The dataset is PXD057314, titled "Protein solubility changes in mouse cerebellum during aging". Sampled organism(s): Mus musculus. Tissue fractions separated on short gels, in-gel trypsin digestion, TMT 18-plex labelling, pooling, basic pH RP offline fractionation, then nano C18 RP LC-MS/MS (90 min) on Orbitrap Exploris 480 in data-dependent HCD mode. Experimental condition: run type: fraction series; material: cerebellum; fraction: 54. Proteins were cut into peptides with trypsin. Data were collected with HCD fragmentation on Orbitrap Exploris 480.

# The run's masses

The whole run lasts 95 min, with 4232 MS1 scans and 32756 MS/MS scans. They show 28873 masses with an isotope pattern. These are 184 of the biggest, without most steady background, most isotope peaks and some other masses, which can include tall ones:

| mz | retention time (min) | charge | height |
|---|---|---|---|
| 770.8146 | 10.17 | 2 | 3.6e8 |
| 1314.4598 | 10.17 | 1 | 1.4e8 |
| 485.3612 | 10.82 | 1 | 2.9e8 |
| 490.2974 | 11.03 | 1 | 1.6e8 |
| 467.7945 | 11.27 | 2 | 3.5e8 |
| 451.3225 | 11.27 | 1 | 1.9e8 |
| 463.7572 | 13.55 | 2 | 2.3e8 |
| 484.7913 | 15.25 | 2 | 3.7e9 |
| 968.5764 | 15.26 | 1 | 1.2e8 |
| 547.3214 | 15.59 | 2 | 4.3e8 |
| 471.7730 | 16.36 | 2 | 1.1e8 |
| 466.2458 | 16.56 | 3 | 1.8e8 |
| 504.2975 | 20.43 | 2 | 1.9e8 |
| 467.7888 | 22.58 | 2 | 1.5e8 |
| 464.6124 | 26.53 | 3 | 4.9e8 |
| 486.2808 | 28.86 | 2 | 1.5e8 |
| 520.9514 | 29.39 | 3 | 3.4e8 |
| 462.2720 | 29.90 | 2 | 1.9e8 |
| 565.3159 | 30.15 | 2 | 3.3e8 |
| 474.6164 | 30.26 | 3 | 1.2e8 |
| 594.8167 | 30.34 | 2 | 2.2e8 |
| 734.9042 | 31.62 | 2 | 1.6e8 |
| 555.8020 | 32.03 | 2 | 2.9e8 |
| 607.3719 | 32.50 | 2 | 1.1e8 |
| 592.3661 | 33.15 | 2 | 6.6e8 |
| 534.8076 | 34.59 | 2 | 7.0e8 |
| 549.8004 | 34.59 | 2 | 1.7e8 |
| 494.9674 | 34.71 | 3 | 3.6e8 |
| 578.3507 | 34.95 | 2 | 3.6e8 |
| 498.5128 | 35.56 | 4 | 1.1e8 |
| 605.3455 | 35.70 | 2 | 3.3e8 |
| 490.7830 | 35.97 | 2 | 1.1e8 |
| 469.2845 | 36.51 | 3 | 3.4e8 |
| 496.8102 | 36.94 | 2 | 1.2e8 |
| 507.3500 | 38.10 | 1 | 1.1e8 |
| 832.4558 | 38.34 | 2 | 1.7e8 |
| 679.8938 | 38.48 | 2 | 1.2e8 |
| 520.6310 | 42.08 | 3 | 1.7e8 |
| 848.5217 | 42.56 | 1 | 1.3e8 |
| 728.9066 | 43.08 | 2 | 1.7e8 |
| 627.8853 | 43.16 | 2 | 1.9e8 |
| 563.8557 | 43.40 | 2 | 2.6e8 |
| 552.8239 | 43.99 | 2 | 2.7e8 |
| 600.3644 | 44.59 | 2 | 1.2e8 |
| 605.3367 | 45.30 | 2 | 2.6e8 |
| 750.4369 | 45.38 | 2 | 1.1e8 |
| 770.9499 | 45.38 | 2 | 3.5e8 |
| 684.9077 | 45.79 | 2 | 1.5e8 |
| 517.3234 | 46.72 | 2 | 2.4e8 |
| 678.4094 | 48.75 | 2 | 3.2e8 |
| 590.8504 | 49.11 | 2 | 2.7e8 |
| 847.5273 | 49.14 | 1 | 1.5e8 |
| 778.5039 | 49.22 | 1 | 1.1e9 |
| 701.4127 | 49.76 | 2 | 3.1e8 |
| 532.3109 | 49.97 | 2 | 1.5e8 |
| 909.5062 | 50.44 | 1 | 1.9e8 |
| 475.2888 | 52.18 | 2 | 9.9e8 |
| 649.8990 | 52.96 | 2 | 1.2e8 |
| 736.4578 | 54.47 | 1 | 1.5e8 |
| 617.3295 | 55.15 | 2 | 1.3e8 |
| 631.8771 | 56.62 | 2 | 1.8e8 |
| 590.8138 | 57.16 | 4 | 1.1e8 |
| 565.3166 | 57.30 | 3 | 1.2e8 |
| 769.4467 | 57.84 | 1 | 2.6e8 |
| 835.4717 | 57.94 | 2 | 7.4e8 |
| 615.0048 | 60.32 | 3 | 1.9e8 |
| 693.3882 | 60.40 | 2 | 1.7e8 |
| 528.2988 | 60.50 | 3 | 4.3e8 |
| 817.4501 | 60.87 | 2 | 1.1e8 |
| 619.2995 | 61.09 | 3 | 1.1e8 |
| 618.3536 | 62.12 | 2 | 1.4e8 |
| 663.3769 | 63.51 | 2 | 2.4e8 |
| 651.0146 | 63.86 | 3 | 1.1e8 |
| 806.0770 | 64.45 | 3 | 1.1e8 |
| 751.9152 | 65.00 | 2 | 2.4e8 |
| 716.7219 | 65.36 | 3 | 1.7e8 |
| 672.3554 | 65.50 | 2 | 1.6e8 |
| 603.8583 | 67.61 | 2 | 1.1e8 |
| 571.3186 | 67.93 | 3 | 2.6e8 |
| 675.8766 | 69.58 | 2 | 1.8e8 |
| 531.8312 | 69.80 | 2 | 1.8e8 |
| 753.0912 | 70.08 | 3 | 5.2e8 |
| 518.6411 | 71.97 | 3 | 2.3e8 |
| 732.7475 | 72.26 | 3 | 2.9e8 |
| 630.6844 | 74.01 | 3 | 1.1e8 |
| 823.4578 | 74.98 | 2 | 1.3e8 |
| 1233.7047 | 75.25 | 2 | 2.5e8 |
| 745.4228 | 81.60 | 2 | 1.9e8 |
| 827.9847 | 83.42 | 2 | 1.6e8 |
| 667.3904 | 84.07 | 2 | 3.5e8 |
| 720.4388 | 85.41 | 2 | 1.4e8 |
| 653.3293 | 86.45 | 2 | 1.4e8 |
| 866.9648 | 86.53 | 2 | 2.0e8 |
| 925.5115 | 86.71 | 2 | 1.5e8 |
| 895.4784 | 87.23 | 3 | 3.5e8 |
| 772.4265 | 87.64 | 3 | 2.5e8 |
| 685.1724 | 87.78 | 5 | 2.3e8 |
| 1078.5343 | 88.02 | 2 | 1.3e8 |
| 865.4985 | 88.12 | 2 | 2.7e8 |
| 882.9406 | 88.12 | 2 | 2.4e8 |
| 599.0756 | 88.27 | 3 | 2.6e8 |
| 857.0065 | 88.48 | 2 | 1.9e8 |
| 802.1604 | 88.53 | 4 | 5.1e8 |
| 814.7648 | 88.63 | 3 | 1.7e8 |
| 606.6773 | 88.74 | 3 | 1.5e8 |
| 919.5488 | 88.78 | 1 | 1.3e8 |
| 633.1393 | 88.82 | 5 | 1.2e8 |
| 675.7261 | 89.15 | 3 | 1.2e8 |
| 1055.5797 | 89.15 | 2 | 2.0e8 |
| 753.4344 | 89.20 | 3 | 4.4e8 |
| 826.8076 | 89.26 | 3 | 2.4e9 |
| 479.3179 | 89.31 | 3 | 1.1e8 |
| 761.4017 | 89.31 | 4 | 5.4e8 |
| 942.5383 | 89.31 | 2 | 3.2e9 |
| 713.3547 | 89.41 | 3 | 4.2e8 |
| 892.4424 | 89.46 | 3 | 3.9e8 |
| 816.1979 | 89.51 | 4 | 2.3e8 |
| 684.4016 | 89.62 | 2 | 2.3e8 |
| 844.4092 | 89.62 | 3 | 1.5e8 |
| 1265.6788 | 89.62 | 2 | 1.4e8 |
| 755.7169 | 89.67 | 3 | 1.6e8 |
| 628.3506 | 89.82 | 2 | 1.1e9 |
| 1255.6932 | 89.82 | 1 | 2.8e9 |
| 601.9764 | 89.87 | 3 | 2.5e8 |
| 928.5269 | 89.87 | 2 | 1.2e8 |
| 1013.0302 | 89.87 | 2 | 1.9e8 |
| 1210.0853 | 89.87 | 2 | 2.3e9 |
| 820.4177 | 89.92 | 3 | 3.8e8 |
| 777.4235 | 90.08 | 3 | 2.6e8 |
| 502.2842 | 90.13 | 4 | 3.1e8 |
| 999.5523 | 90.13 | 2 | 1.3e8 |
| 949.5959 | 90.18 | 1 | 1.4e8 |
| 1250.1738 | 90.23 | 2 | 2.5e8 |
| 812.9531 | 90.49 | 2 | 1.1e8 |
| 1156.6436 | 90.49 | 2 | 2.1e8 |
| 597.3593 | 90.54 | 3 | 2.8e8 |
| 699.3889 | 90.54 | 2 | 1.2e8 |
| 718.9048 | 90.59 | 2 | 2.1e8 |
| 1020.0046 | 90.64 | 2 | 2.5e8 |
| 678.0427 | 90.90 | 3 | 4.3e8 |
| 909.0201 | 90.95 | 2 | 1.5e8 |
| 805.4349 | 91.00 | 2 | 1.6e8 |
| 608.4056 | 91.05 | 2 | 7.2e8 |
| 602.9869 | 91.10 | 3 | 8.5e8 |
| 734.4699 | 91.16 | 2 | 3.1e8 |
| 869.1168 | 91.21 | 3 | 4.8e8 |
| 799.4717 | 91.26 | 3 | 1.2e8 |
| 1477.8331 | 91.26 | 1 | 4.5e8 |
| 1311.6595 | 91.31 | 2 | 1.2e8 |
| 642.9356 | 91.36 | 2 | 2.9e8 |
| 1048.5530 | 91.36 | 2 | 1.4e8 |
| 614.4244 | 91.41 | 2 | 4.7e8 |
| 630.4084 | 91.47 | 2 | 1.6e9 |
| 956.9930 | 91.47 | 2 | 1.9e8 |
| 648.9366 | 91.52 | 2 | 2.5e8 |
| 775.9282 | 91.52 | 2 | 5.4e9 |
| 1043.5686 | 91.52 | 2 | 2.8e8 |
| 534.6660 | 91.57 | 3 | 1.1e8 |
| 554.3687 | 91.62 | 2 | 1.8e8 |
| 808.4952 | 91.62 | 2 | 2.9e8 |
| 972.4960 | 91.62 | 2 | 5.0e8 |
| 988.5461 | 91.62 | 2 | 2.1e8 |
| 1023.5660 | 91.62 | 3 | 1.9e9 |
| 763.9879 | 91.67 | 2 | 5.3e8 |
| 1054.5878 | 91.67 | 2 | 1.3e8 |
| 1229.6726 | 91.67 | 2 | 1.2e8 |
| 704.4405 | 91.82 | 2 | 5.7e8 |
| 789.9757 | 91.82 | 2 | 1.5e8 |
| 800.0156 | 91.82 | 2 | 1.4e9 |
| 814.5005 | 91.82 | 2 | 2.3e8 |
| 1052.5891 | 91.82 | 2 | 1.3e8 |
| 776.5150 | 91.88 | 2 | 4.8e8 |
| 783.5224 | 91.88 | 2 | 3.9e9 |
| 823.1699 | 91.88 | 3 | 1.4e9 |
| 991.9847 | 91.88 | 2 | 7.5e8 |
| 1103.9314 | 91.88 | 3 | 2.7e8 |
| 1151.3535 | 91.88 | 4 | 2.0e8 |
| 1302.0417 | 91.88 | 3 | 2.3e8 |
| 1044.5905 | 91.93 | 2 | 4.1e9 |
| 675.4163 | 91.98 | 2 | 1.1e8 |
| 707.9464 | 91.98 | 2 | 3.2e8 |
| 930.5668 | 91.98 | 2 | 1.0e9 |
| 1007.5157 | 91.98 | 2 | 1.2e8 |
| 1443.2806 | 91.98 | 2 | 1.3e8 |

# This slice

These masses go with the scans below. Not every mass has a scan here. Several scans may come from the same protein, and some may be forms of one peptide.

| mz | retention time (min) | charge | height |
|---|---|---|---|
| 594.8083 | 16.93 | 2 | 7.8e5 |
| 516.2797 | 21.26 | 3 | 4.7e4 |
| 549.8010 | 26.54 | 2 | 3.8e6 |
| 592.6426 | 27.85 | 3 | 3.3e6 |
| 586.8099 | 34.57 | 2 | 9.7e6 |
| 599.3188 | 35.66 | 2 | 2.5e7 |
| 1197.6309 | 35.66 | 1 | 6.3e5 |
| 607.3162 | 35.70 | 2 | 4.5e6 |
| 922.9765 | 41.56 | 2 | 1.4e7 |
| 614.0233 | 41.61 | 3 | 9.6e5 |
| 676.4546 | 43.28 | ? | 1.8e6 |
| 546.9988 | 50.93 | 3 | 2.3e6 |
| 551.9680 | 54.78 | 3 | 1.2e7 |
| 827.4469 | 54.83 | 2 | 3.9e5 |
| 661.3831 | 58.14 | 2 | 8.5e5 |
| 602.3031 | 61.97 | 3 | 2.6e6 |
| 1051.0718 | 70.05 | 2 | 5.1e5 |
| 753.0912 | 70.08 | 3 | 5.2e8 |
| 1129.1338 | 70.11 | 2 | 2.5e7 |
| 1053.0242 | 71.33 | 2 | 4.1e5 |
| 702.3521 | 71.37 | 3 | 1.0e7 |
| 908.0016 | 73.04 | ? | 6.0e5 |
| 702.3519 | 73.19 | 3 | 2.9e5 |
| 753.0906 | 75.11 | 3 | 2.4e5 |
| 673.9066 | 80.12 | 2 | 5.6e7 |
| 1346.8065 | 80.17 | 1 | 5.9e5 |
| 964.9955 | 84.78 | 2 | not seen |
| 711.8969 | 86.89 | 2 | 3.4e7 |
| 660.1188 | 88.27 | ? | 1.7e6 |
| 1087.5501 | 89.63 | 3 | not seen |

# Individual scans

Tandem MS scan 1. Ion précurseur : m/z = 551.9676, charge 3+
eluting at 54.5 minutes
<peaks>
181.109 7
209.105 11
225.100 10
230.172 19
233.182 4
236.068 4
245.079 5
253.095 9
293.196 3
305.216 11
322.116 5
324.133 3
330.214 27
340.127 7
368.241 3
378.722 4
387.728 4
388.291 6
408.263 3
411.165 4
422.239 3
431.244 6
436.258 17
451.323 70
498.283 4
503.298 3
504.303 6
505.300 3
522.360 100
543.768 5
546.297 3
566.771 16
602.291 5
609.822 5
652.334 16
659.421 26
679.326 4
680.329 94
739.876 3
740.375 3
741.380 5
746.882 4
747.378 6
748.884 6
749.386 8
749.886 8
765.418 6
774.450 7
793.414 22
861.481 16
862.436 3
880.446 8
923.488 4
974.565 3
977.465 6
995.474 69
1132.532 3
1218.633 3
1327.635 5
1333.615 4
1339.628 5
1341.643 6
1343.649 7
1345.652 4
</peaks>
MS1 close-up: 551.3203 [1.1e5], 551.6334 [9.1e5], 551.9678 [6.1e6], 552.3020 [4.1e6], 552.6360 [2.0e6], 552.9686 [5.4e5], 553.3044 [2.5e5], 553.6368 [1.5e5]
ID: (+304.21)-MDEISDHAK(+304.21)
Chance of being right: 0.99
Could also be: none
Source protein: Eukaryotic translation initiation factor 5 (Eif5, P59325)
Interpreted peaks: 181.11 = internal HA-CO | 209.11 = internal HA | 225.10 = internal DH-CO | 245.08 = internal DE | 253.10 = internal DH | 305.22 = whole tag | 322.12 = internal SDH-H2O | 324.13 = internal DHA | 330.21 = y3++ | 340.13 = internal SDH | 378.72 = y4-H2O++ | 387.73 = y4++ | 408.26 = a1 | 411.17 = internal SDHA | 422.24 = y5-H2O++ | 431.24 = y5++ | 436.26 = b1 | 451.32 = y1 | 522.36 = y2 | 546.30 = precursor-NH3+++ | 566.77 = b7++ | 602.29 = b8++ | 609.82 = y8++ | 652.33 = a3 | 659.42 = y3 | 680.33 = b3 | 765.42 = a4 | 774.45 = y4 | 793.41 = b4 | 861.48 = y5 | 862.44 = b5-H2O | 880.45 = b5 | 974.57 = y6 | 977.47 = b6-H2O | 995.47 = b6 | 1132.53 = b7 | 1218.63 = y8

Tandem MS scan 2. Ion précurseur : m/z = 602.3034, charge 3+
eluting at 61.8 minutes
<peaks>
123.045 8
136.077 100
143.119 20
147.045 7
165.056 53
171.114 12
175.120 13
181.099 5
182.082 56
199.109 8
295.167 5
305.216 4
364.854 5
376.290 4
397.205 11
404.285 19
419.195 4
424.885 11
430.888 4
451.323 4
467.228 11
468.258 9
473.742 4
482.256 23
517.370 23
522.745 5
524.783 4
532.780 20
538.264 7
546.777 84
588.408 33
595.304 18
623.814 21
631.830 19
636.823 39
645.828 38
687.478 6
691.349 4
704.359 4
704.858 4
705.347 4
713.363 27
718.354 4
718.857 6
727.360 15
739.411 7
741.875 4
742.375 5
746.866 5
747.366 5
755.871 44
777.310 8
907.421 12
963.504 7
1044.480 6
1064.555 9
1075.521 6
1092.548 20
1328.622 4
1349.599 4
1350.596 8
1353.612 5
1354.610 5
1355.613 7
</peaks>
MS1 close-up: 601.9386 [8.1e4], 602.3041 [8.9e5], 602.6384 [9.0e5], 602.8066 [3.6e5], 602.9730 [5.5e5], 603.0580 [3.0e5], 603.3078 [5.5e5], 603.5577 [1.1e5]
ID: (+304.21)-YRDSHEPTYGIY
Chance of being right: 0.99
Could also be: none
Source protein: Large ribosomal subunit protein mL38 (Mrpl38, Q8K2M0)
Interpreted peaks: 136.08 = Imm-Y | 143.12 = internal GI-CO | 171.11 = internal GI | 181.10 = internal PT-H2O | 182.08 = y1 | 199.11 = internal PT | 295.17 = y2 | 305.22 = whole tag | 419.20 = internal PTYG | 473.74 = b5-NH3++ | 482.26 = b5++ | 538.26 = b6-NH3++ | 546.78 = b6++ | 595.30 = b7++ | 636.82 = b8-H2O++ | 645.83 = b8++ | 718.35 = b9-H2O++ | 718.86 = b9-H2O++ isotope | 727.36 = b9++ | 739.41 = b3 | 746.87 = b10-H2O++ | 747.37 = b10-H2O++ isotope | 755.87 = b10++ | 963.50 = b5 | 1064.56 = a6 | 1075.52 = b6-NH3 | 1092.55 = b6

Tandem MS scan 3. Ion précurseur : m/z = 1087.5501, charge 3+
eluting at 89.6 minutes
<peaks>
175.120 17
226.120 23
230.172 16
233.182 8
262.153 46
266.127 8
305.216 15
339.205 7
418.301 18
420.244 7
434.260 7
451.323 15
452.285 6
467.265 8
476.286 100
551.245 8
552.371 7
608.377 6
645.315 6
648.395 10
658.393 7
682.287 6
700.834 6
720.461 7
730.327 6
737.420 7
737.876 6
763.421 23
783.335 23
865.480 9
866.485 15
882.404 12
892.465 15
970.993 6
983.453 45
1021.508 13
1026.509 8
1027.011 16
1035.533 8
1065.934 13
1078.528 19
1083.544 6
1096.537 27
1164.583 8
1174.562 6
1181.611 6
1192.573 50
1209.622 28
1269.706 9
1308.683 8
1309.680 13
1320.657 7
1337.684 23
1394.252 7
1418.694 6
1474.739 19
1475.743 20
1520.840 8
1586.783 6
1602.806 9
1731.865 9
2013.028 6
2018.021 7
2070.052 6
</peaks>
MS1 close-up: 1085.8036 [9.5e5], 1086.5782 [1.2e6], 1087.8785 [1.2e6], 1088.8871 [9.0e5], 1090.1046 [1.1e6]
ID: (+304.21)-LTEDEEGNPQLQQHQLITVTMSSDSR
Chance of being right: 0.99
Could also be: none
Source protein: Pyruvate dehydrogenase protein X component, mitochondrial (Pdhx, Q8BKZ9)
Interpreted peaks: 175.12 = y1 | 226.12 = internal PQ | 262.15 = y2 | 266.13 = internal QH | 305.22 = whole tag | 339.21 = internal PQL | 418.30 = b1 | 467.27 = internal PQLQ | 551.25 = y5 | 648.40 = b3 | 682.29 = y6 | 737.88 = y13++ | 763.42 = b4 | 783.34 = y7 | 882.40 = y8 | 892.47 = b5 | 983.45 = y9 | 1021.51 = b6 | 1026.51 = b15++ | 1027.01 = b15++ isotope | 1078.53 = b7 | 1083.54 = y19-NH3++ | 1096.54 = y10 | 1164.58 = a8 | 1174.56 = b8-H2O | 1181.61 = b18-NH3++ | 1192.57 = b8 | 1209.62 = y11 | 1320.66 = y12-NH3 | 1337.68 = y12 | 1474.74 = y13 | 1475.74 = y13 isotope | 1602.81 = y14

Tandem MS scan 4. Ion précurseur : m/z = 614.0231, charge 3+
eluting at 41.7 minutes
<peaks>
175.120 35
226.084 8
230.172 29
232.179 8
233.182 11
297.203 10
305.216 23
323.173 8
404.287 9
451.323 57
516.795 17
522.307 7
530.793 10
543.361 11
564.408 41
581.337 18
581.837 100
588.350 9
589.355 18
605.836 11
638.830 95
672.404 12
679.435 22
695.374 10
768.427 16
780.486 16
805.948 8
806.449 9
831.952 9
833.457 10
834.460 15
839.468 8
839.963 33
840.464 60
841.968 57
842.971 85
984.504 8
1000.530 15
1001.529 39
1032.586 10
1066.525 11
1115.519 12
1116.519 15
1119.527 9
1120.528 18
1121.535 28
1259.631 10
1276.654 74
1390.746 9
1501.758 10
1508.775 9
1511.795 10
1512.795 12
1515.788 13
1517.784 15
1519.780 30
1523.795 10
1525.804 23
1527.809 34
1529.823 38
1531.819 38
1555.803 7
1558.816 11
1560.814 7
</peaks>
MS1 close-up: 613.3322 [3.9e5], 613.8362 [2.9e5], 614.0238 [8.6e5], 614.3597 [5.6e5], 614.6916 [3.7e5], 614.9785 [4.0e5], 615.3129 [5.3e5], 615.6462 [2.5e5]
ID: (+304.21)-VREQNETDIK(+304.21)
Chance of being right: 0.99
Could also be: none
Source protein: Mitogen-activated protein kinase kinase kinase 13 (Map3k13, Q1HKZ5)
Interpreted peaks: 305.22 = whole tag | 404.29 = b1 | 451.32 = y1 | 530.79 = b6++ | 543.36 = b2-NH3 | 564.41 = y2 | 638.83 = b8++ | 672.40 = b3-NH3 | 679.44 = y3 | 695.37 = b9++ | 780.49 = y4 | 1259.63 = b8-NH3 | 1276.65 = b8

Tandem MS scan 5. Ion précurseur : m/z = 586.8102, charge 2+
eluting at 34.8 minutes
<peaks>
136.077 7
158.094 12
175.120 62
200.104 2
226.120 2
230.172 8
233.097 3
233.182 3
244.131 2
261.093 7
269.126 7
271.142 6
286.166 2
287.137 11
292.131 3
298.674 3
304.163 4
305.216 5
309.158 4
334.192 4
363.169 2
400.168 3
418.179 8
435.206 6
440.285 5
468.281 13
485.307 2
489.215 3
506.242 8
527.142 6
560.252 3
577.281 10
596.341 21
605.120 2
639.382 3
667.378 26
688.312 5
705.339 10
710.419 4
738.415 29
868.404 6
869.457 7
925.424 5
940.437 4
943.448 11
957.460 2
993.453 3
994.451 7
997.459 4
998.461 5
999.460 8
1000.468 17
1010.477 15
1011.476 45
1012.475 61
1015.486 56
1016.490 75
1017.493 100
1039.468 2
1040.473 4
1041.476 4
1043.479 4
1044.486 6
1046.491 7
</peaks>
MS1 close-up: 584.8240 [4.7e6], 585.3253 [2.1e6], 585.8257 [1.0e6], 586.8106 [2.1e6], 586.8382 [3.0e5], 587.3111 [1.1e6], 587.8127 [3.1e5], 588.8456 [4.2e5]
ID: (+304.21)-YQAAMER
Chance of being right: 0.99
Could also be: none
Source protein: Prostaglandin reductase-3 (Ptgr3, Q8BGC4)
Interpreted peaks: 136.08 = Imm-Y | 158.09 = y1-NH3 | 175.12 = y1 | 271.14 = internal QAA | 287.14 = y2-NH3 | 304.16 = y2 | 305.22 = whole tag | 418.18 = y3-NH3 | 435.21 = y3 | 440.29 = a1 | 468.28 = b1 | 489.22 = y4-NH3 | 506.24 = y4 | 560.25 = y5-NH3 | 577.28 = y5 | 596.34 = b2 | 639.38 = a3 | 667.38 = b3 | 688.31 = y6-NH3 | 705.34 = y6 | 710.42 = a4 | 738.42 = b4 | 869.46 = b5

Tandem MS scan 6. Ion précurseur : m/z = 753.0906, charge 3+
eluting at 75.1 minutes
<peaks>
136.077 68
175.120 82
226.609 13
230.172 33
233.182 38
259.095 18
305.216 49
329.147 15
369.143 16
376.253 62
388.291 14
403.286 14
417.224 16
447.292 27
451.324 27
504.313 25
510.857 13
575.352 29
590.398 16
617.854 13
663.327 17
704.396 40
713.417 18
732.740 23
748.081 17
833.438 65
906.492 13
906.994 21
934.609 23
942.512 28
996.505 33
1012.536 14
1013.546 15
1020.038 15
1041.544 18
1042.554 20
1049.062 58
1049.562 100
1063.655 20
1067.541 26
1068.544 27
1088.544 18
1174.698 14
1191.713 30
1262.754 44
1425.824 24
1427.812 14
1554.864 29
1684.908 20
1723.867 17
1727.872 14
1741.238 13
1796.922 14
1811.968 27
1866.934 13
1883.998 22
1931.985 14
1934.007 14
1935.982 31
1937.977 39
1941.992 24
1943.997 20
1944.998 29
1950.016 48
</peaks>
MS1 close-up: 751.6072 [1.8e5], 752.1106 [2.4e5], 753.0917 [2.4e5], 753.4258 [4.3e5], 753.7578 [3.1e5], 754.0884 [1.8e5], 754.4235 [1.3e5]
ID: (+304.21)-AAGAEEYAQQEVVK(+304.21)R
Chance of being right: 0.99
Could also be: none
Source protein: 2',3'-cyclic-nucleotide 3'-phosphodiesterase (Cnp, P16330)
Interpreted peaks: 136.08 = Imm-Y | 175.12 = y1 | 305.22 = whole tag | 329.15 = internal AGAE | 376.25 = b1 | 403.29 = y4++ | 447.29 = b2 | 504.31 = b3 | 575.35 = b4 | 590.40 = y2-NH3 | 704.40 = b5 | 833.44 = b6 | 934.61 = y5 | 996.51 = b7 | 1067.54 = b8 | 1068.54 = b8 isotope

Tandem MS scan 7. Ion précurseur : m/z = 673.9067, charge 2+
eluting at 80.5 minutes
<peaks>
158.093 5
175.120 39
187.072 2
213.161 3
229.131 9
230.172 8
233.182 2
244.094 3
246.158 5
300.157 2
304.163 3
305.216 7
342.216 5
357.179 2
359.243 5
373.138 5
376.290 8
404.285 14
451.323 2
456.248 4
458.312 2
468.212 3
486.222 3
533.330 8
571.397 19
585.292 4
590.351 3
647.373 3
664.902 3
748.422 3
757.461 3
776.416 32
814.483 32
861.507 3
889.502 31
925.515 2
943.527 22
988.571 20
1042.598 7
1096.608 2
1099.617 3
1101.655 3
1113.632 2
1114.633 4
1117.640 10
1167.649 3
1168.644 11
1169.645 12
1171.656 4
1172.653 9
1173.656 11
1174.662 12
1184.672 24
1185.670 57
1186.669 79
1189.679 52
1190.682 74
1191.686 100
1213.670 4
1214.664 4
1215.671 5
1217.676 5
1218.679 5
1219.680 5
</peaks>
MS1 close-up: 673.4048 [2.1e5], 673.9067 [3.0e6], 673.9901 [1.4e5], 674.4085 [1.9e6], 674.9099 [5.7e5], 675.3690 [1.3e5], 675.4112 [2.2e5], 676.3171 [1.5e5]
ID: (+304.21)-VEGGELVIAR
Chance of being right: 0.99
Could also be: none
Source protein: MAGUK p55 subfamily member 2 (Mpp2, Q9WV34)
Interpreted peaks: 158.09 = y1-NH3 | 175.12 = y1 | 229.13 = y2-NH3 | 244.09 = internal EGG | 246.16 = y2 | 300.16 = internal GEL | 305.22 = whole tag | 342.22 = y3-NH3 | 357.18 = internal GGEL | 359.24 = y3 | 373.14 = internal EGGE | 376.29 = a1 | 404.29 = b1 | 458.31 = y4 | 533.33 = b2 | 571.40 = y5 | 590.35 = b3 | 647.37 = b4 | 664.90 = precursor-H2O++ | 748.42 = a5 | 757.46 = y7 | 776.42 = b5 | 814.48 = y8 | 861.51 = a6 | 889.50 = b6 | 925.52 = y9-H2O | 943.53 = y9 | 988.57 = b7 | 1101.66 = b8

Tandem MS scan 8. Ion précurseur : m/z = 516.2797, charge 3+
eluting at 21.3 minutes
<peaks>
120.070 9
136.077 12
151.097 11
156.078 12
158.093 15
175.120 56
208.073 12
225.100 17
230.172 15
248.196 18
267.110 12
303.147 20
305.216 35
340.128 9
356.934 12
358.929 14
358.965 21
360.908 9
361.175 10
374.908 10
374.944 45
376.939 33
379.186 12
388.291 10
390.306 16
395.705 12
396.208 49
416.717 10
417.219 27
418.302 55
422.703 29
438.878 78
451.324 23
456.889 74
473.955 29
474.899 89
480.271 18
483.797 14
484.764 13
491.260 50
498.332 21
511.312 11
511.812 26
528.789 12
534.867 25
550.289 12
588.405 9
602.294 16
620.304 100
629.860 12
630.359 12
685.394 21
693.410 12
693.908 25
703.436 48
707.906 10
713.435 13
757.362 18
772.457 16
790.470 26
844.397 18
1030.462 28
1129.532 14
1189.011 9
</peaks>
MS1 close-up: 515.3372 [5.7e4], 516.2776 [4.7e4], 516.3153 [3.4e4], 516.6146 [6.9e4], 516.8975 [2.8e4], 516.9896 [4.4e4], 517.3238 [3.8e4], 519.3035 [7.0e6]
ID: (+304.21)-LVADSHESTQR
Chance of being right: 0.99
Could also be: none
Source protein: Proteasome activator complex subunit 4 (Psme4, Q5SSW2)
Interpreted peaks: 158.09 = y1-NH3 | 175.12 = y1 | 305.22 = whole tag | 340.13 = internal DSH | 379.19 = y6++ | 390.31 = a1 | 418.30 = b1 | 422.70 = y7++ | 491.26 = y4 | 528.79 = b7++ | 588.41 = b3 | 602.29 = y5-H2O | 620.30 = y5 | 703.44 = b4 | 757.36 = y6 | 772.46 = b5-H2O | 790.47 = b5 | 844.40 = y7 | 1030.46 = y9 | 1129.53 = y10

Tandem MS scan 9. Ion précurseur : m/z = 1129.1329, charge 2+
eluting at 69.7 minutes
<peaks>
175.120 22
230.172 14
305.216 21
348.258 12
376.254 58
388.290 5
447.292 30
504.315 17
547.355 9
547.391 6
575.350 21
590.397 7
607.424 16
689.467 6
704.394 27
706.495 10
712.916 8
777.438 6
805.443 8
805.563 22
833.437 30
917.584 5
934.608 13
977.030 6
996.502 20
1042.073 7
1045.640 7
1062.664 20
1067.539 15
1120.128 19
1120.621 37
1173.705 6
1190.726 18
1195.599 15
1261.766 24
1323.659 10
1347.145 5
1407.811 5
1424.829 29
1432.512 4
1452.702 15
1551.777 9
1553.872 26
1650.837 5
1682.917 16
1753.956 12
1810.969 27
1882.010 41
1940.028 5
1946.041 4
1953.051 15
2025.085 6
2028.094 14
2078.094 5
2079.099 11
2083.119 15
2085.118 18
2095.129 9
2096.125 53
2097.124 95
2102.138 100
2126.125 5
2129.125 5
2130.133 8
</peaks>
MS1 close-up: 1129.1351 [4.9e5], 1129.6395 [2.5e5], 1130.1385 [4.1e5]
Same neutral mass as scan 6, in a different charge state, but 5 min earlier. Recurring here: that scan's b3, b4, b5, b6, b7, b8, y1 and y5.
ID: (+304.21)-AAGAEEYAQQEVVK(+304.21)R
Chance of being right: 0.99
Could also be: none
Source protein: 2',3'-cyclic-nucleotide 3'-phosphodiesterase (Cnp, P16330)
Interpreted peaks: 175.12 = y1 | 305.22 = whole tag | 348.26 = a1 | 376.25 = b1 | 447.29 = b2 | 504.32 = b3 | 547.36 = a4 | 575.35 = b4 | 590.40 = y2-NH3 | 607.42 = y2 | 689.47 = y3-NH3 | 704.39 = b5 | 706.50 = y3 | 712.92 = y9++ | 777.44 = y10++ | 805.44 = a6 | 805.56 = y4 | 833.44 = b6 | 917.58 = y5-NH3 | 934.61 = y5 | 996.50 = b7 | 1042.07 = b14++ | 1045.64 = y6-NH3 | 1062.66 = y6 | 1067.54 = b8 | 1120.13 = precursor-H2O++ | 1120.62 = precursor-NH3++ | 1173.71 = y7-NH3 | 1190.73 = y7 | 1195.60 = b9 | 1261.77 = y8 | 1323.66 = b10 | 1407.81 = y9-NH3 | 1424.83 = y9 | 1452.70 = b11 | 1551.78 = b12 | 1553.87 = y10 | 1650.84 = b13 | 1682.92 = y11 | 1753.96 = y12 | 1810.97 = y13 | 1882.01 = y14

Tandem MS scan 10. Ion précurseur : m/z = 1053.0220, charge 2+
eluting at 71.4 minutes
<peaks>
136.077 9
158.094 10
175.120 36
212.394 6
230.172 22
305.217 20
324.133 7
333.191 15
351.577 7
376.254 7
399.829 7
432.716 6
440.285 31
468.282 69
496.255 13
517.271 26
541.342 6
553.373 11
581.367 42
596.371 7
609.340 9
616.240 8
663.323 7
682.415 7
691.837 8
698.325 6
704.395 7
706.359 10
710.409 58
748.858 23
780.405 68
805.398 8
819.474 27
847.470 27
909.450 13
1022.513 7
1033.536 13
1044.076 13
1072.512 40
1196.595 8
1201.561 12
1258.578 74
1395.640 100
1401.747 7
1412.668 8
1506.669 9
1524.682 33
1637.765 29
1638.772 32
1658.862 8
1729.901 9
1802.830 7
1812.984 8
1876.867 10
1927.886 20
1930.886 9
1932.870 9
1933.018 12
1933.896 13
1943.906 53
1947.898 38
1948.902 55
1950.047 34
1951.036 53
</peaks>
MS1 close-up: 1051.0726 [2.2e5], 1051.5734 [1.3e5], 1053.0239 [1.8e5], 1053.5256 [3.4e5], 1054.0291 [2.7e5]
ID: (+304.21)-YLEHGEYEGNLYGTR
Chance of being right: 0.99
Could also be: none
Source protein: MAGUK p55 subfamily member 2 (Mpp2, Q9WV34)
Interpreted peaks: 136.08 = Imm-Y | 158.09 = y1-NH3 | 175.12 = y1 | 305.22 = whole tag | 324.13 = internal EHG | 333.19 = y3 | 440.29 = a1 | 468.28 = b1 | 496.26 = y4 | 553.37 = a2 | 581.37 = b2 | 609.34 = y5 | 663.32 = b8++ | 682.42 = a3 | 691.84 = b9++ | 698.33 = y12++ | 706.36 = y6-NH3 | 710.41 = b3 | 748.86 = b10++ | 780.41 = y7 | 805.40 = b11++ | 819.47 = a4 | 847.47 = b4 | 909.45 = y8 | 1033.54 = b6 | 1072.51 = y9 | 1196.60 = b7 | 1201.56 = y10 | 1258.58 = y11 | 1395.64 = y12 | 1506.67 = y13-H2O | 1524.68 = y13 | 1637.77 = y14 | 1638.77 = y14 isotope

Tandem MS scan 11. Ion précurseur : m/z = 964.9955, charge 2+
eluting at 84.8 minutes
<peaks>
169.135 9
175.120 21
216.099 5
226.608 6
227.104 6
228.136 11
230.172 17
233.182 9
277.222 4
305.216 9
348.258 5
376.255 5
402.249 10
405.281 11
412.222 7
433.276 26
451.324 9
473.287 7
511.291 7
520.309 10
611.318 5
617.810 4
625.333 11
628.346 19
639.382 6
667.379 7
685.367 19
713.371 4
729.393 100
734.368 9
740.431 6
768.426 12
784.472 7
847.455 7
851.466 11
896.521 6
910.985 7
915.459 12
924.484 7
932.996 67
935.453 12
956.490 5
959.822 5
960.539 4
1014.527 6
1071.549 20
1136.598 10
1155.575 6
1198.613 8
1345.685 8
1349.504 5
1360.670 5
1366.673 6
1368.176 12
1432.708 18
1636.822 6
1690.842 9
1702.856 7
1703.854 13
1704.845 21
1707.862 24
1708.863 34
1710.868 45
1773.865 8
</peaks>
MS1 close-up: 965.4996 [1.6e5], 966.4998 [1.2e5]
ID: (+304.21)-QSFTM(+15.99)VADTPENLR
Chance of being right: 0.99
Could also be: none
Source protein: LIM and SH3 domain protein 1 (Lasp1, Q61792)
Interpreted peaks: 175.12 = y1 | 305.22 = whole tag | 402.25 = y3 | 405.28 = a1 | 433.28 = b1 | 520.31 = b2 | 611.32 = y5-NH3 | 628.35 = y5 | 639.38 = a3 | 667.38 = b3 | 729.39 = y6 | 740.43 = a4 | 768.43 = b4 | 851.47 = b5-CH4SO | 915.46 = b5 | 933.00 = precursor-CH4SO++ | 956.49 = precursor-NH3++ | 1014.53 = b6 | 1136.60 = b8-CH4SO | 1198.61 = y11-CH4SO | 1345.69 = y12-CH4SO | 1432.71 = y13-CH4SO

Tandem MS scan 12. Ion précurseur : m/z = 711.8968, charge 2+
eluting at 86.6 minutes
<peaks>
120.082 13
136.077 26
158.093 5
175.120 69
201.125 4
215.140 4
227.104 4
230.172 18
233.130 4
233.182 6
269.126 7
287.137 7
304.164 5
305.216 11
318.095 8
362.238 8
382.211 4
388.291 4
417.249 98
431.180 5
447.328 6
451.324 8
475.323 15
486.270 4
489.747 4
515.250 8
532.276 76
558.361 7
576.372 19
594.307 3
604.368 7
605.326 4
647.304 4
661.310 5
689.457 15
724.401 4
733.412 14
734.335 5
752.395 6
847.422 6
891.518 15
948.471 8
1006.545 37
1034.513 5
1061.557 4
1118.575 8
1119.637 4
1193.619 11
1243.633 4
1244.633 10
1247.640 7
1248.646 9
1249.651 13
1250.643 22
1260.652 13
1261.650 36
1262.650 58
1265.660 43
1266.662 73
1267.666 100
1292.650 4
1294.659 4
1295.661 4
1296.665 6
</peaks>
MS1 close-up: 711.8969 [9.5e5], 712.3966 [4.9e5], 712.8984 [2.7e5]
ID: (+304.21)-GLTLSDDLER
Chance of being right: 0.99
Could also be: none
Source protein: Eukaryotic translation initiation factor 5 (Eif5, P59325)
Interpreted peaks: 158.09 = y1-NH3 | 175.12 = y1 | 201.13 = internal LS | 215.14 = internal LT | 287.14 = y2-NH3 | 304.16 = y2 | 305.22 = whole tag | 318.10 = internal SDD | 362.24 = b1 | 417.25 = y3 | 431.18 = internal LSDD | 447.33 = a2 | 475.32 = b2 | 515.25 = y4-NH3 | 532.28 = y4 | 558.36 = b3-H2O | 576.37 = b3 | 647.30 = y5 | 689.46 = b4 | 734.34 = y6 | 847.42 = y7 | 891.52 = b6 | 948.47 = y8 | 1006.55 = b7 | 1061.56 = y9 | 1119.64 = b8

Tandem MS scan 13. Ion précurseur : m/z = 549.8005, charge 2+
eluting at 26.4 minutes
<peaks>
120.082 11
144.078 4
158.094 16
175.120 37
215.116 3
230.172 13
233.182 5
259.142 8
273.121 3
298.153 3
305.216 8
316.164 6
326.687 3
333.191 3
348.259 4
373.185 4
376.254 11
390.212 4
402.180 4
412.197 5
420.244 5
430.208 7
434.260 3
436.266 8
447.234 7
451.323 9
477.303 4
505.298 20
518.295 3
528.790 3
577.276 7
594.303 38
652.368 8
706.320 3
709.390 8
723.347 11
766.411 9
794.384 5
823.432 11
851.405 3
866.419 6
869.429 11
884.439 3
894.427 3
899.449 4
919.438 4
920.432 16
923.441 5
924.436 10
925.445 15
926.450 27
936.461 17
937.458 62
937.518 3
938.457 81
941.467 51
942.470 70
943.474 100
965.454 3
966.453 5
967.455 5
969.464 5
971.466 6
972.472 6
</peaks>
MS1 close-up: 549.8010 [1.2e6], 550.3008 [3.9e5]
ID: (+304.21)-AEFGGGTR
Chance of being right: 0.99
Could also be: none
Source protein: Anoctamin-8 (Ano8, Q6PB70)
Interpreted peaks: 120.08 = Imm-F | 158.09 = y1-NH3 | 175.12 = y1 | 215.12 = y5-H2O++ | 259.14 = y2-NH3 | 273.12 = internal GGGT | 305.22 = whole tag | 316.16 = y3-NH3 | 333.19 = y3 | 348.26 = a1 | 373.19 = y4-NH3 | 376.25 = b1 | 390.21 = y4 | 430.21 = y5-NH3 | 447.23 = y5 | 477.30 = a2 | 505.30 = b2 | 577.28 = y6-NH3 | 594.30 = y6 | 652.37 = b3 | 706.32 = y7-NH3 | 709.39 = b4 | 723.35 = y7 | 766.41 = b5 | 823.43 = b6

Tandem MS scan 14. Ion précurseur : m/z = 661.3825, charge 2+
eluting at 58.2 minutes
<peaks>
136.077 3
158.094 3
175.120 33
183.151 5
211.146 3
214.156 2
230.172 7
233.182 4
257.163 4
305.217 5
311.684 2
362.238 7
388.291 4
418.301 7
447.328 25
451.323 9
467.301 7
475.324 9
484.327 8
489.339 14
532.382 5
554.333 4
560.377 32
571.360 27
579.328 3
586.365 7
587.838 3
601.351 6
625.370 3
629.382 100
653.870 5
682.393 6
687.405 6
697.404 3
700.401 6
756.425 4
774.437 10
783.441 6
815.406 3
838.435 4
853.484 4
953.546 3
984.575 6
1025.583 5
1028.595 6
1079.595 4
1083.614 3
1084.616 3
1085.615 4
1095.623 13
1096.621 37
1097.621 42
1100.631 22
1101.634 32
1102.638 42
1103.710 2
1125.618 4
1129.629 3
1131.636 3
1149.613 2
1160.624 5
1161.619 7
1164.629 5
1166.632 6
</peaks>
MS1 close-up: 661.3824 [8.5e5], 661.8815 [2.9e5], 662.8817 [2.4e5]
ID: (+304.21)-GIM(+15.99)ESPIVR
Chance of being right: 0.99
Could also be: none
Source protein: MAGUK p55 subfamily member 2 (Mpp2, Q9WV34)
Interpreted peaks: 158.09 = y1-NH3 | 175.12 = y1 | 257.16 = y2-NH3 | 305.22 = whole tag | 362.24 = b1 | 447.33 = a2 | 467.30 = y4-NH3 | 475.32 = b2 | 484.33 = y4 | 554.33 = y5-NH3 | 571.36 = y5 | 629.38 = precursor-CH4SO++ | 682.39 = y6-H2O | 687.41 = b4-CH4SO | 700.40 = y6 | 774.44 = b5-CH4SO | 783.44 = y7-CH4SO | 838.44 = b5 | 984.58 = b7-CH4SO | 1129.63 = b8-H2O

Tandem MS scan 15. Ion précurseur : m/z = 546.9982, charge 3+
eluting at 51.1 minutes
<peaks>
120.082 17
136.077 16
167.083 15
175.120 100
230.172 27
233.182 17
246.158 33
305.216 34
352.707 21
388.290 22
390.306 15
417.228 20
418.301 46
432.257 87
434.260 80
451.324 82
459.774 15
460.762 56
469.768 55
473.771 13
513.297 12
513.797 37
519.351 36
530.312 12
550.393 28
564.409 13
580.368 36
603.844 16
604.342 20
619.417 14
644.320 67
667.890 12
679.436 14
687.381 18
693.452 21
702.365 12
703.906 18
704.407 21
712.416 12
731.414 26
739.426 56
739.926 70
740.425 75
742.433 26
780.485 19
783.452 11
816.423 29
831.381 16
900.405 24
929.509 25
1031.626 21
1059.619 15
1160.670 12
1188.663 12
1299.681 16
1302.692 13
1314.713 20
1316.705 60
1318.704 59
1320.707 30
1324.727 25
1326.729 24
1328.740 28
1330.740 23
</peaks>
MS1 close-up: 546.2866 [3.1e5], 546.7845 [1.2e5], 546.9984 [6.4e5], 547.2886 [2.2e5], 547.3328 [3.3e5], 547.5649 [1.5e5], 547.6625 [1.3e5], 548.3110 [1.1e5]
ID: (+304.21)-QRDELIEK(+304.21)
Chance of being right: 0.99
Could also be: none
Source protein: Leucine-rich repeat flightless-interacting protein 2 (Lrrfip2, Q91WK0)
Interpreted peaks: 305.22 = whole tag | 352.71 = b3++ | 417.23 = b4++ | 451.32 = y1 | 473.77 = b5++ | 530.31 = b6++ | 580.37 = y2 | 687.38 = b3-NH3 | 693.45 = y3 | 704.41 = b3 | 816.42 = b4-NH3 | 929.51 = b5-NH3 | 1031.63 = a6 | 1059.62 = b6 | 1160.67 = a7 | 1188.66 = b7

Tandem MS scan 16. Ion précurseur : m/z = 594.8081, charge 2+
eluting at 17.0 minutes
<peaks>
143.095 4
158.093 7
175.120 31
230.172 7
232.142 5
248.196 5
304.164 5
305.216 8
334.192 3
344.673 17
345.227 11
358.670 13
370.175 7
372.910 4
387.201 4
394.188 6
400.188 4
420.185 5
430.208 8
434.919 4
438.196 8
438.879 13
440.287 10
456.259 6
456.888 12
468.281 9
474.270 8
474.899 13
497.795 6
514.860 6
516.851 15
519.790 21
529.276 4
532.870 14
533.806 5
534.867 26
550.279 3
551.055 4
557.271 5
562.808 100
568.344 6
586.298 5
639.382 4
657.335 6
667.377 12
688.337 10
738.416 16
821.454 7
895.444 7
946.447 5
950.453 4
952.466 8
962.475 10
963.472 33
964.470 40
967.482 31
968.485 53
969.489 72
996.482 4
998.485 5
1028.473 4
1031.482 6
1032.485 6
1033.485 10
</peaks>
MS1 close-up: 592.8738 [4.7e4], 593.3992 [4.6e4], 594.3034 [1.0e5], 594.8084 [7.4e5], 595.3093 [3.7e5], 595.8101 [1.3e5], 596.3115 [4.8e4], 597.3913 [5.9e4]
Against scan 5, the neutral mass is about 16.00 Da heavier. Shared peaks include scan 5's b1, b3, b4, y1 and y2.
ID: (+304.21)-YQAAM(+15.99)ER
Chance of being right: 0.90
Could also be: none
Source protein: Prostaglandin reductase-3 (Ptgr3, Q8BGC4)
Interpreted peaks: 158.09 = y1-NH3 | 175.12 = y1 | 304.16 = y2 | 305.22 = whole tag | 387.20 = y3-CH4SO | 440.29 = a1 | 468.28 = b1 | 529.28 = y5-CH4SO | 562.81 = precursor-CH4SO++ | 568.34 = a2 | 586.30 = precursor-NH3++ | 639.38 = a3 | 657.34 = y6-CH4SO | 667.38 = b3 | 738.42 = b4 | 821.45 = b5-CH4SO | 996.48 = b6-H2O

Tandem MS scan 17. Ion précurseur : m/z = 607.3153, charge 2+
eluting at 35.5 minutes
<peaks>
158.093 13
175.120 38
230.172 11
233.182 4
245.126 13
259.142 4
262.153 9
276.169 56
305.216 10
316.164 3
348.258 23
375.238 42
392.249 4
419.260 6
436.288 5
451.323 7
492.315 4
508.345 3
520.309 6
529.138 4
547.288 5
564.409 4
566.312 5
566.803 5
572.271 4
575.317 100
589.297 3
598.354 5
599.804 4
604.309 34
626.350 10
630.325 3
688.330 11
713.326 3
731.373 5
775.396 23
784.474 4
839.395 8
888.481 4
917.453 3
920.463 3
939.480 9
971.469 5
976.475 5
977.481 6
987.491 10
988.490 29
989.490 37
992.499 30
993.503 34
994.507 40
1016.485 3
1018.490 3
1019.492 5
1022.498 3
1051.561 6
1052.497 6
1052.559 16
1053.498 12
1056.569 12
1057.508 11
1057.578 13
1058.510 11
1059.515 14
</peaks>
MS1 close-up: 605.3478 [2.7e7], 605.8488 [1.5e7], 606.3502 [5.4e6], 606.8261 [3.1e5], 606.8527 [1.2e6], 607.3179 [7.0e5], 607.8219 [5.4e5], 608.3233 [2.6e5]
ID: (+304.21)-NTM(+15.99)GDLSR
Chance of being right: 0.99
Could also be: none
Source protein: Neuronal pentraxin-1 (Nptx1, Q62443)
Interpreted peaks: 158.09 = y1-NH3 | 175.12 = y1 | 245.13 = y2-NH3 | 262.15 = y2 | 305.22 = whole tag | 375.24 = y3 | 419.26 = b1 | 492.32 = a2 | 520.31 = b2 | 547.29 = y5 | 575.32 = precursor-CH4SO++ | 630.33 = y6-CH4SO | 731.37 = y7-CH4SO | 775.40 = b5-CH4SO | 839.40 = b5 | 888.48 = b6-CH4SO

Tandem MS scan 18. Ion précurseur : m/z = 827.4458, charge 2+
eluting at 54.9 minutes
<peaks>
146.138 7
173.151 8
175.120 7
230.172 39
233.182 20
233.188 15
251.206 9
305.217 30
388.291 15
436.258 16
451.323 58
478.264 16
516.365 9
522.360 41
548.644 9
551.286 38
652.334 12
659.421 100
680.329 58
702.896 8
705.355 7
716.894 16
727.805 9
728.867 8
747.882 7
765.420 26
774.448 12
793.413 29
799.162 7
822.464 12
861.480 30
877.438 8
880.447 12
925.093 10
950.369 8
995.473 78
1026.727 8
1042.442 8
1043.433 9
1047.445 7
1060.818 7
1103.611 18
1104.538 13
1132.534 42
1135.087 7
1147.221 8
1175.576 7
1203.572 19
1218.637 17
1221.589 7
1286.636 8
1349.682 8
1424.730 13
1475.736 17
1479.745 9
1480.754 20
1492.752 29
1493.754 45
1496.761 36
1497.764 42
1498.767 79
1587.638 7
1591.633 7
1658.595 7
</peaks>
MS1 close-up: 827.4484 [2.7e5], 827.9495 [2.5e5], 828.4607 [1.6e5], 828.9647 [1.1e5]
The same neutral mass as scan 1, at another charge and at about the same time. Recurring here: scan 1's b6, b7, y1, y2, y3, y4, y5 and y8.
ID: (+304.21)-MDEISDHAK(+304.21)
Chance of being right: 0.99
Could also be: none
Source protein: Eukaryotic translation initiation factor 5 (Eif5, P59325)
Interpreted peaks: 305.22 = whole tag | 436.26 = b1 | 451.32 = y1 | 522.36 = y2 | 551.29 = b2 | 652.33 = a3 | 659.42 = y3 | 680.33 = b3 | 765.42 = a4 | 774.45 = y4 | 793.41 = b4 | 861.48 = y5 | 880.45 = b5 | 995.47 = b6 | 1103.61 = y7 | 1104.54 = a7 | 1132.53 = b7 | 1175.58 = a8 | 1203.57 = b8 | 1218.64 = y8

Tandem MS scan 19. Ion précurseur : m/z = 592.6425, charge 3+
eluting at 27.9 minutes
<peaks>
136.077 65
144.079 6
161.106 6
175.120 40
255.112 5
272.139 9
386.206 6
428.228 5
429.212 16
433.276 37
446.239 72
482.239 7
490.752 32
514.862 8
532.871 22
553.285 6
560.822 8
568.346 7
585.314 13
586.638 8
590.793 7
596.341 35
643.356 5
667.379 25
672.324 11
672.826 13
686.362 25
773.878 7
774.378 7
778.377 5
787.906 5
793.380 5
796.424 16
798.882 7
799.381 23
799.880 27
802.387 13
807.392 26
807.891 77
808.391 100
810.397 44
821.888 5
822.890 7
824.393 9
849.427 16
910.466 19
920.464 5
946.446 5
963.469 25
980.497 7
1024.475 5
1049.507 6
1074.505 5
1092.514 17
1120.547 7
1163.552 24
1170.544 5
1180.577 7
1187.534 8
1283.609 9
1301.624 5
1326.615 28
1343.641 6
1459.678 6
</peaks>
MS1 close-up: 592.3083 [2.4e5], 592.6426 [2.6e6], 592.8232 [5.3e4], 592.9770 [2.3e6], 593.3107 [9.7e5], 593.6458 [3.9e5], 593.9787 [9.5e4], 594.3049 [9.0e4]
ID: (+304.21)-QYAENYTRPSSR
Chance of being right: 0.99
Could also be: none
Source protein: Leucine-rich repeat flightless-interacting protein 2 (Lrrfip2, Q91WK0)
Interpreted peaks: 136.08 = Imm-Y | 175.12 = y1 | 428.23 = y4-H2O | 429.21 = y4-NH3 | 433.28 = b1 | 446.24 = y4 | 482.24 = y8-NH3++ | 490.75 = y8++ | 568.35 = a2 | 585.31 = y5-NH3 | 586.64 = precursor-H2O+++ | 590.79 = y10++ | 596.34 = b2 | 667.38 = b3 | 672.32 = y11++ | 672.83 = y11++ isotope | 686.36 = y6-NH3 | 796.42 = b4 | 849.43 = y7-NH3 | 910.47 = b5 | 963.47 = y8-NH3 | 980.50 = y8 | 1092.51 = y9-NH3 | 1163.55 = y10-NH3 | 1180.58 = y10 | 1326.62 = y11-NH3 | 1343.64 = y11

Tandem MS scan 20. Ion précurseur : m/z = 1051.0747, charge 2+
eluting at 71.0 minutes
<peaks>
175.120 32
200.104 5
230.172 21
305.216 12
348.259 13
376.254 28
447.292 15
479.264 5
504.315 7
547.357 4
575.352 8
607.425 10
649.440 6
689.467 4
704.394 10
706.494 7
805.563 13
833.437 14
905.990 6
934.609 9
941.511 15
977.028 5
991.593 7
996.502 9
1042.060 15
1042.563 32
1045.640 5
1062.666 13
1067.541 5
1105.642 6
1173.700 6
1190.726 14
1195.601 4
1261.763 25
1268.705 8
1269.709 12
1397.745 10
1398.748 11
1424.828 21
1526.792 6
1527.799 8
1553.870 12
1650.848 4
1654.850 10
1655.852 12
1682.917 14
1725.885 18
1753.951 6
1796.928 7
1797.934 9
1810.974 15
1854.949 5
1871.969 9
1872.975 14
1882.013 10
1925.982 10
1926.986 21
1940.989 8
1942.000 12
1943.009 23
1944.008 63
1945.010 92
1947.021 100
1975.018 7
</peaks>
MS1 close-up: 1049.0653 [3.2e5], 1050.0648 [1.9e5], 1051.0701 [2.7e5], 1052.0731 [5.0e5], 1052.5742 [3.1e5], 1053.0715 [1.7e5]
Compared with scan 6, the neutral mass is about 156.12 Da lighter. The peaks in common include that scan's b1, b2, b3, b4, b5, b6, b7 and b8.
ID: (+304.21)-AAGAEEYAQQEVVK(+304.21)
Chance of being right: 0.90
Could also be: none
Source protein: 2',3'-cyclic-nucleotide 3'-phosphodiesterase (Cnp, P16330)
Interpreted peaks: 200.10 = internal AGA | 305.22 = whole tag | 348.26 = a1 | 376.25 = b1 | 447.29 = b2 | 504.32 = b3 | 547.36 = a4 | 575.35 = b4 | 704.39 = b5 | 833.44 = b6 | 996.50 = b7 | 1042.06 = precursor-H2O++ | 1042.56 = precursor-NH3++ | 1067.54 = b8 | 1195.60 = b9 | 1526.79 = y10 | 1527.80 = y10 isotope | 1650.85 = b13 | 1654.85 = y12 | 1655.85 = y12 isotope | 1725.89 = y13

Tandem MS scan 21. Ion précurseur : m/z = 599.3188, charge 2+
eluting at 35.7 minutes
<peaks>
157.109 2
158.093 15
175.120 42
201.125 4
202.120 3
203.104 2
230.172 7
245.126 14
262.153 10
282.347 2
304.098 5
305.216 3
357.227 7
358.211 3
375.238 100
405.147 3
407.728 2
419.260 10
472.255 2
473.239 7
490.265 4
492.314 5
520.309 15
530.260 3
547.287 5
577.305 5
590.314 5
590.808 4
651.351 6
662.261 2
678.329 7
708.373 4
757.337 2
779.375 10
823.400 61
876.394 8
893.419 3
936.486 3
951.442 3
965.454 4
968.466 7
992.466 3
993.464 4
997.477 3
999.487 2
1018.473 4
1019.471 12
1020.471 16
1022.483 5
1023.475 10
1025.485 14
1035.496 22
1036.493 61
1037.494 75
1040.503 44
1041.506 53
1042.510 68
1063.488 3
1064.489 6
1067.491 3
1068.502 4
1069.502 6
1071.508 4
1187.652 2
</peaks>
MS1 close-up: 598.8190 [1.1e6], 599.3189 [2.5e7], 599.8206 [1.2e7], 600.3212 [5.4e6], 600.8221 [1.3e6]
Relative to scan 17, the neutral mass is about 15.99 Da lighter. Shared peaks include that scan's b1, b2, y1, y2, y3 and y5. Shifted by that mass: that scan's b5 to 823.40.
ID: (+304.21)-NTMGDLSR
Chance of being right: 0.99
Could also be: none
Source protein: Neuronal pentraxin-1 (Nptx1, Q62443)
Interpreted peaks: 157.11 = y1-H2O | 158.09 = y1-NH3 | 175.12 = y1 | 201.13 = internal LS | 245.13 = y2-NH3 | 262.15 = y2 | 304.10 = internal MGD | 305.22 = whole tag | 357.23 = y3-H2O | 358.21 = y3-NH3 | 375.24 = y3 | 405.15 = internal TMGD | 419.26 = b1 | 472.26 = y4-H2O | 473.24 = y4-NH3 | 490.27 = y4 | 492.31 = a2 | 520.31 = b2 | 530.26 = y5-NH3 | 547.29 = y5 | 590.31 = precursor-H2O++ | 590.81 = precursor-NH3++ | 651.35 = b3 | 678.33 = y6 | 708.37 = b4 | 779.38 = y7 | 823.40 = b5 | 936.49 = b6

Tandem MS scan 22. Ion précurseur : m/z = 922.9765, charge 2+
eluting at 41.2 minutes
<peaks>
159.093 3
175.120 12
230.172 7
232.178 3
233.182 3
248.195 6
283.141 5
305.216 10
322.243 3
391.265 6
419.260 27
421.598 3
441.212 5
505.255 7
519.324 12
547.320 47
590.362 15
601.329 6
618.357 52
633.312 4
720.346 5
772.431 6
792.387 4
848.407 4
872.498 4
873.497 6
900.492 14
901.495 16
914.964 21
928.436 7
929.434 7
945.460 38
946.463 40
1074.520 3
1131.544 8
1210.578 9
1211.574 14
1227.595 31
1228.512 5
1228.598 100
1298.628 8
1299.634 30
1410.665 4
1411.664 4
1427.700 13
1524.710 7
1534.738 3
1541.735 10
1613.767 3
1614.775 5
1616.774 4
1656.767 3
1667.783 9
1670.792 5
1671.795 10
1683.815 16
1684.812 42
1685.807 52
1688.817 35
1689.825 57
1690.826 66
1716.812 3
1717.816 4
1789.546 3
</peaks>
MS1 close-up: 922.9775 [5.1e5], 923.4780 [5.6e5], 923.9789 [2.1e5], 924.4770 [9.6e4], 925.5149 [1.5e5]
ID: (+304.21)-NQAPGQPGASQWGSR
Chance of being right: 0.99
Could also be: none
Source protein: DAZ-associated protein 1 (Dazap1, Q9JII5)
Interpreted peaks: 159.09 = Imm-W | 175.12 = y1 | 283.14 = internal PGQ | 305.22 = whole tag | 391.27 = a1 | 419.26 = b1 | 441.21 = internal PGASQ | 505.26 = y4 | 519.32 = a2 | 547.32 = b2 | 590.36 = a3 | 601.33 = b3-NH3 | 618.36 = b3 | 633.31 = y5 | 720.35 = y6 | 772.43 = b5 | 848.41 = y8 | 872.50 = a6 | 900.49 = b6 | 928.44 = y9-NH3 | 929.43 = y9-NH3 isotope | 945.46 = y9 | 946.46 = y9 isotope | 1210.58 = y12-NH3 | 1211.57 = y12-NH3 isotope | 1227.60 = y12 | 1298.63 = y13

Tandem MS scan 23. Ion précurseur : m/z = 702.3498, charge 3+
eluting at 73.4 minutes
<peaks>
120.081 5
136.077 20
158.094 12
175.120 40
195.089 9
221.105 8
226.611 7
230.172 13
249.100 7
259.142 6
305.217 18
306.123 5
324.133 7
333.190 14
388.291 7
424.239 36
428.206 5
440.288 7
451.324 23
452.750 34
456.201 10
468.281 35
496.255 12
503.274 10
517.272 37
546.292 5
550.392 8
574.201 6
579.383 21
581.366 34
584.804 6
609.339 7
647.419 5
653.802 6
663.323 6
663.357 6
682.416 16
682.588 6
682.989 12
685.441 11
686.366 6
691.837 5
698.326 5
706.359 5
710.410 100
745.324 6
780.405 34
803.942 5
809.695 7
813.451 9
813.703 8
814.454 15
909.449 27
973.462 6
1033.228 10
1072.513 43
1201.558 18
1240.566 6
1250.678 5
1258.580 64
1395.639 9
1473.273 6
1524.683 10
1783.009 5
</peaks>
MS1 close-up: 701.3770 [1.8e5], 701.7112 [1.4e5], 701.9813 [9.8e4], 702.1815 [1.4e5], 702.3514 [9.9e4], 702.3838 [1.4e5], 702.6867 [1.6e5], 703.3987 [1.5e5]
The same neutral mass as scan 10, in a different charge state, but 2 min later. Recurring here: that scan's y7, y8, y9, y10, y11, y12, y12++ and y13.
ID: (+304.21)-YLEHGEYEGNLYGTR
Chance of being right: 0.99
Could also be: none
Source protein: MAGUK p55 subfamily member 2 (Mpp2, Q9WV34)
Interpreted peaks: 136.08 = Imm-Y | 158.09 = y1-NH3 | 175.12 = y1 | 195.09 = internal HG | 259.14 = y2-NH3 | 305.22 = whole tag | 306.12 = internal EHG-H2O | 324.13 = internal EHG | 333.19 = y3 | 424.24 = b4++ | 440.29 = a1 | 452.75 = b5++ | 468.28 = b1 | 496.26 = y4 | 517.27 = b6++ | 581.37 = b2 | 609.34 = y5 | 663.32 = b8++ | 682.42 = a3 | 691.84 = b9++ | 698.33 = y12++ | 706.36 = y6-NH3 | 710.41 = b3 | 780.41 = y7 | 909.45 = y8 | 1072.51 = y9 | 1201.56 = y10 | 1240.57 = y11-H2O | 1258.58 = y11 | 1395.64 = y12 | 1524.68 = y13

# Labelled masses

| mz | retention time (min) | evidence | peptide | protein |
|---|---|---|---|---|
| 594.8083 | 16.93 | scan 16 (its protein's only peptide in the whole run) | (+304.21)-YQAAM(+15.99)ER | Ptgr3 (rests on one peptide) |
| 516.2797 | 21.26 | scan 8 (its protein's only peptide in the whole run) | (+304.21)-LVADSHESTQR | Psme4 (rests on one peptide) |
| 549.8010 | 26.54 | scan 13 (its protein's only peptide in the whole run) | (+304.21)-AEFGGGTR | Ano8 (rests on one peptide) |
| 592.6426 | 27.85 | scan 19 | (+304.21)-QYAENYTRPSSR | Lrrfip2 |
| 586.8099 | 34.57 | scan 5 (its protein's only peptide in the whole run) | (+304.21)-YQAAMER | Ptgr3 (rests on one peptide) |
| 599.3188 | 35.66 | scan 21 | (+304.21)-NTMGDLSR | Nptx1 |
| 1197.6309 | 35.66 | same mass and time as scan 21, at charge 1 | (+304.21)-NTMGDLSR | Nptx1 |
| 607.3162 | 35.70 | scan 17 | (+304.21)-NTM(+15.99)GDLSR | Nptx1 |
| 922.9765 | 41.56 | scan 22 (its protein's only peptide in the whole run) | (+304.21)-NQAPGQPGASQWGSR | Dazap1 (rests on one peptide) |
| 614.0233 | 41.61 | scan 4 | (+304.21)-VREQNETDIK(+304.21) | Map3k13 |
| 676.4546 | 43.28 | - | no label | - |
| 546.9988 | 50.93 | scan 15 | (+304.21)-QRDELIEK(+304.21) | Lrrfip2 |
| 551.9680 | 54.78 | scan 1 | (+304.21)-MDEISDHAK(+304.21) | Eif5 |
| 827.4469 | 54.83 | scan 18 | (+304.21)-MDEISDHAK(+304.21) | Eif5 |
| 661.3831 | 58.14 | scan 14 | (+304.21)-GIM(+15.99)ESPIVR | Mpp2 |
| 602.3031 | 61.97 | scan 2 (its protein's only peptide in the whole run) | (+304.21)-YRDSHEPTYGIY | Mrpl38 (rests on one peptide) |
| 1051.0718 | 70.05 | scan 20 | (+304.21)-AAGAEEYAQQEVVK(+304.21) | Cnp |
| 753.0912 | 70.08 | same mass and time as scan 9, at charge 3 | (+304.21)-AAGAEEYAQQEVVK(+304.21)R | Cnp |
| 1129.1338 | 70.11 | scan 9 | (+304.21)-AAGAEEYAQQEVVK(+304.21)R | Cnp |
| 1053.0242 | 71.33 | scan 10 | (+304.21)-YLEHGEYEGNLYGTR | Mpp2 |
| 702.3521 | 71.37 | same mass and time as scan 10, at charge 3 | (+304.21)-YLEHGEYEGNLYGTR | Mpp2 |
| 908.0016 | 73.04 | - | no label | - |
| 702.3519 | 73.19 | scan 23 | (+304.21)-YLEHGEYEGNLYGTR | Mpp2 |
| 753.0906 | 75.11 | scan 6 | (+304.21)-AAGAEEYAQQEVVK(+304.21)R | Cnp |
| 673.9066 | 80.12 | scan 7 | (+304.21)-VEGGELVIAR | Mpp2 |
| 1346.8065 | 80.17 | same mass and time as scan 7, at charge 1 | (+304.21)-VEGGELVIAR | Mpp2 |
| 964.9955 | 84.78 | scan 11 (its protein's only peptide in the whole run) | (+304.21)-QSFTM(+15.99)VADTPENLR | Lasp1 (rests on one peptide) |
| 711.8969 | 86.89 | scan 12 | (+304.21)-GLTLSDDLER | Eif5 |
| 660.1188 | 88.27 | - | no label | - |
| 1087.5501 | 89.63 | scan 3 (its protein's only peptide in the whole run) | (+304.21)-LTEDEEGNPQLQQHQLITVTMSSDSR | Pdhx (rests on one peptide) |

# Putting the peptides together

- Scans 1, 12 and 18: 2 peptides of Eukaryotic translation initiation factor 5 (Eif5, P59325). These scans cover residues 214-232 of its 429 residues.
- Scans 6, 9 and 20: 2 peptides of 2',3'-cyclic-nucleotide 3'-phosphodiesterase (Cnp, P16330). These scans cover residues 261-275 of its 420 residues.
- Scans 7, 10, 14 and 23: 3 peptides of MAGUK p55 subfamily member 2 (Mpp2, Q9WV34). These scans cover residues 38-46, 157-166 and 416-430 of its 552 residues.
- Scans 15 and 19: 2 peptides of Leucine-rich repeat flightless-interacting protein 2 (Lrrfip2, Q91WK0). These scans cover residues 82-93 and 210-217 of its 415 residues.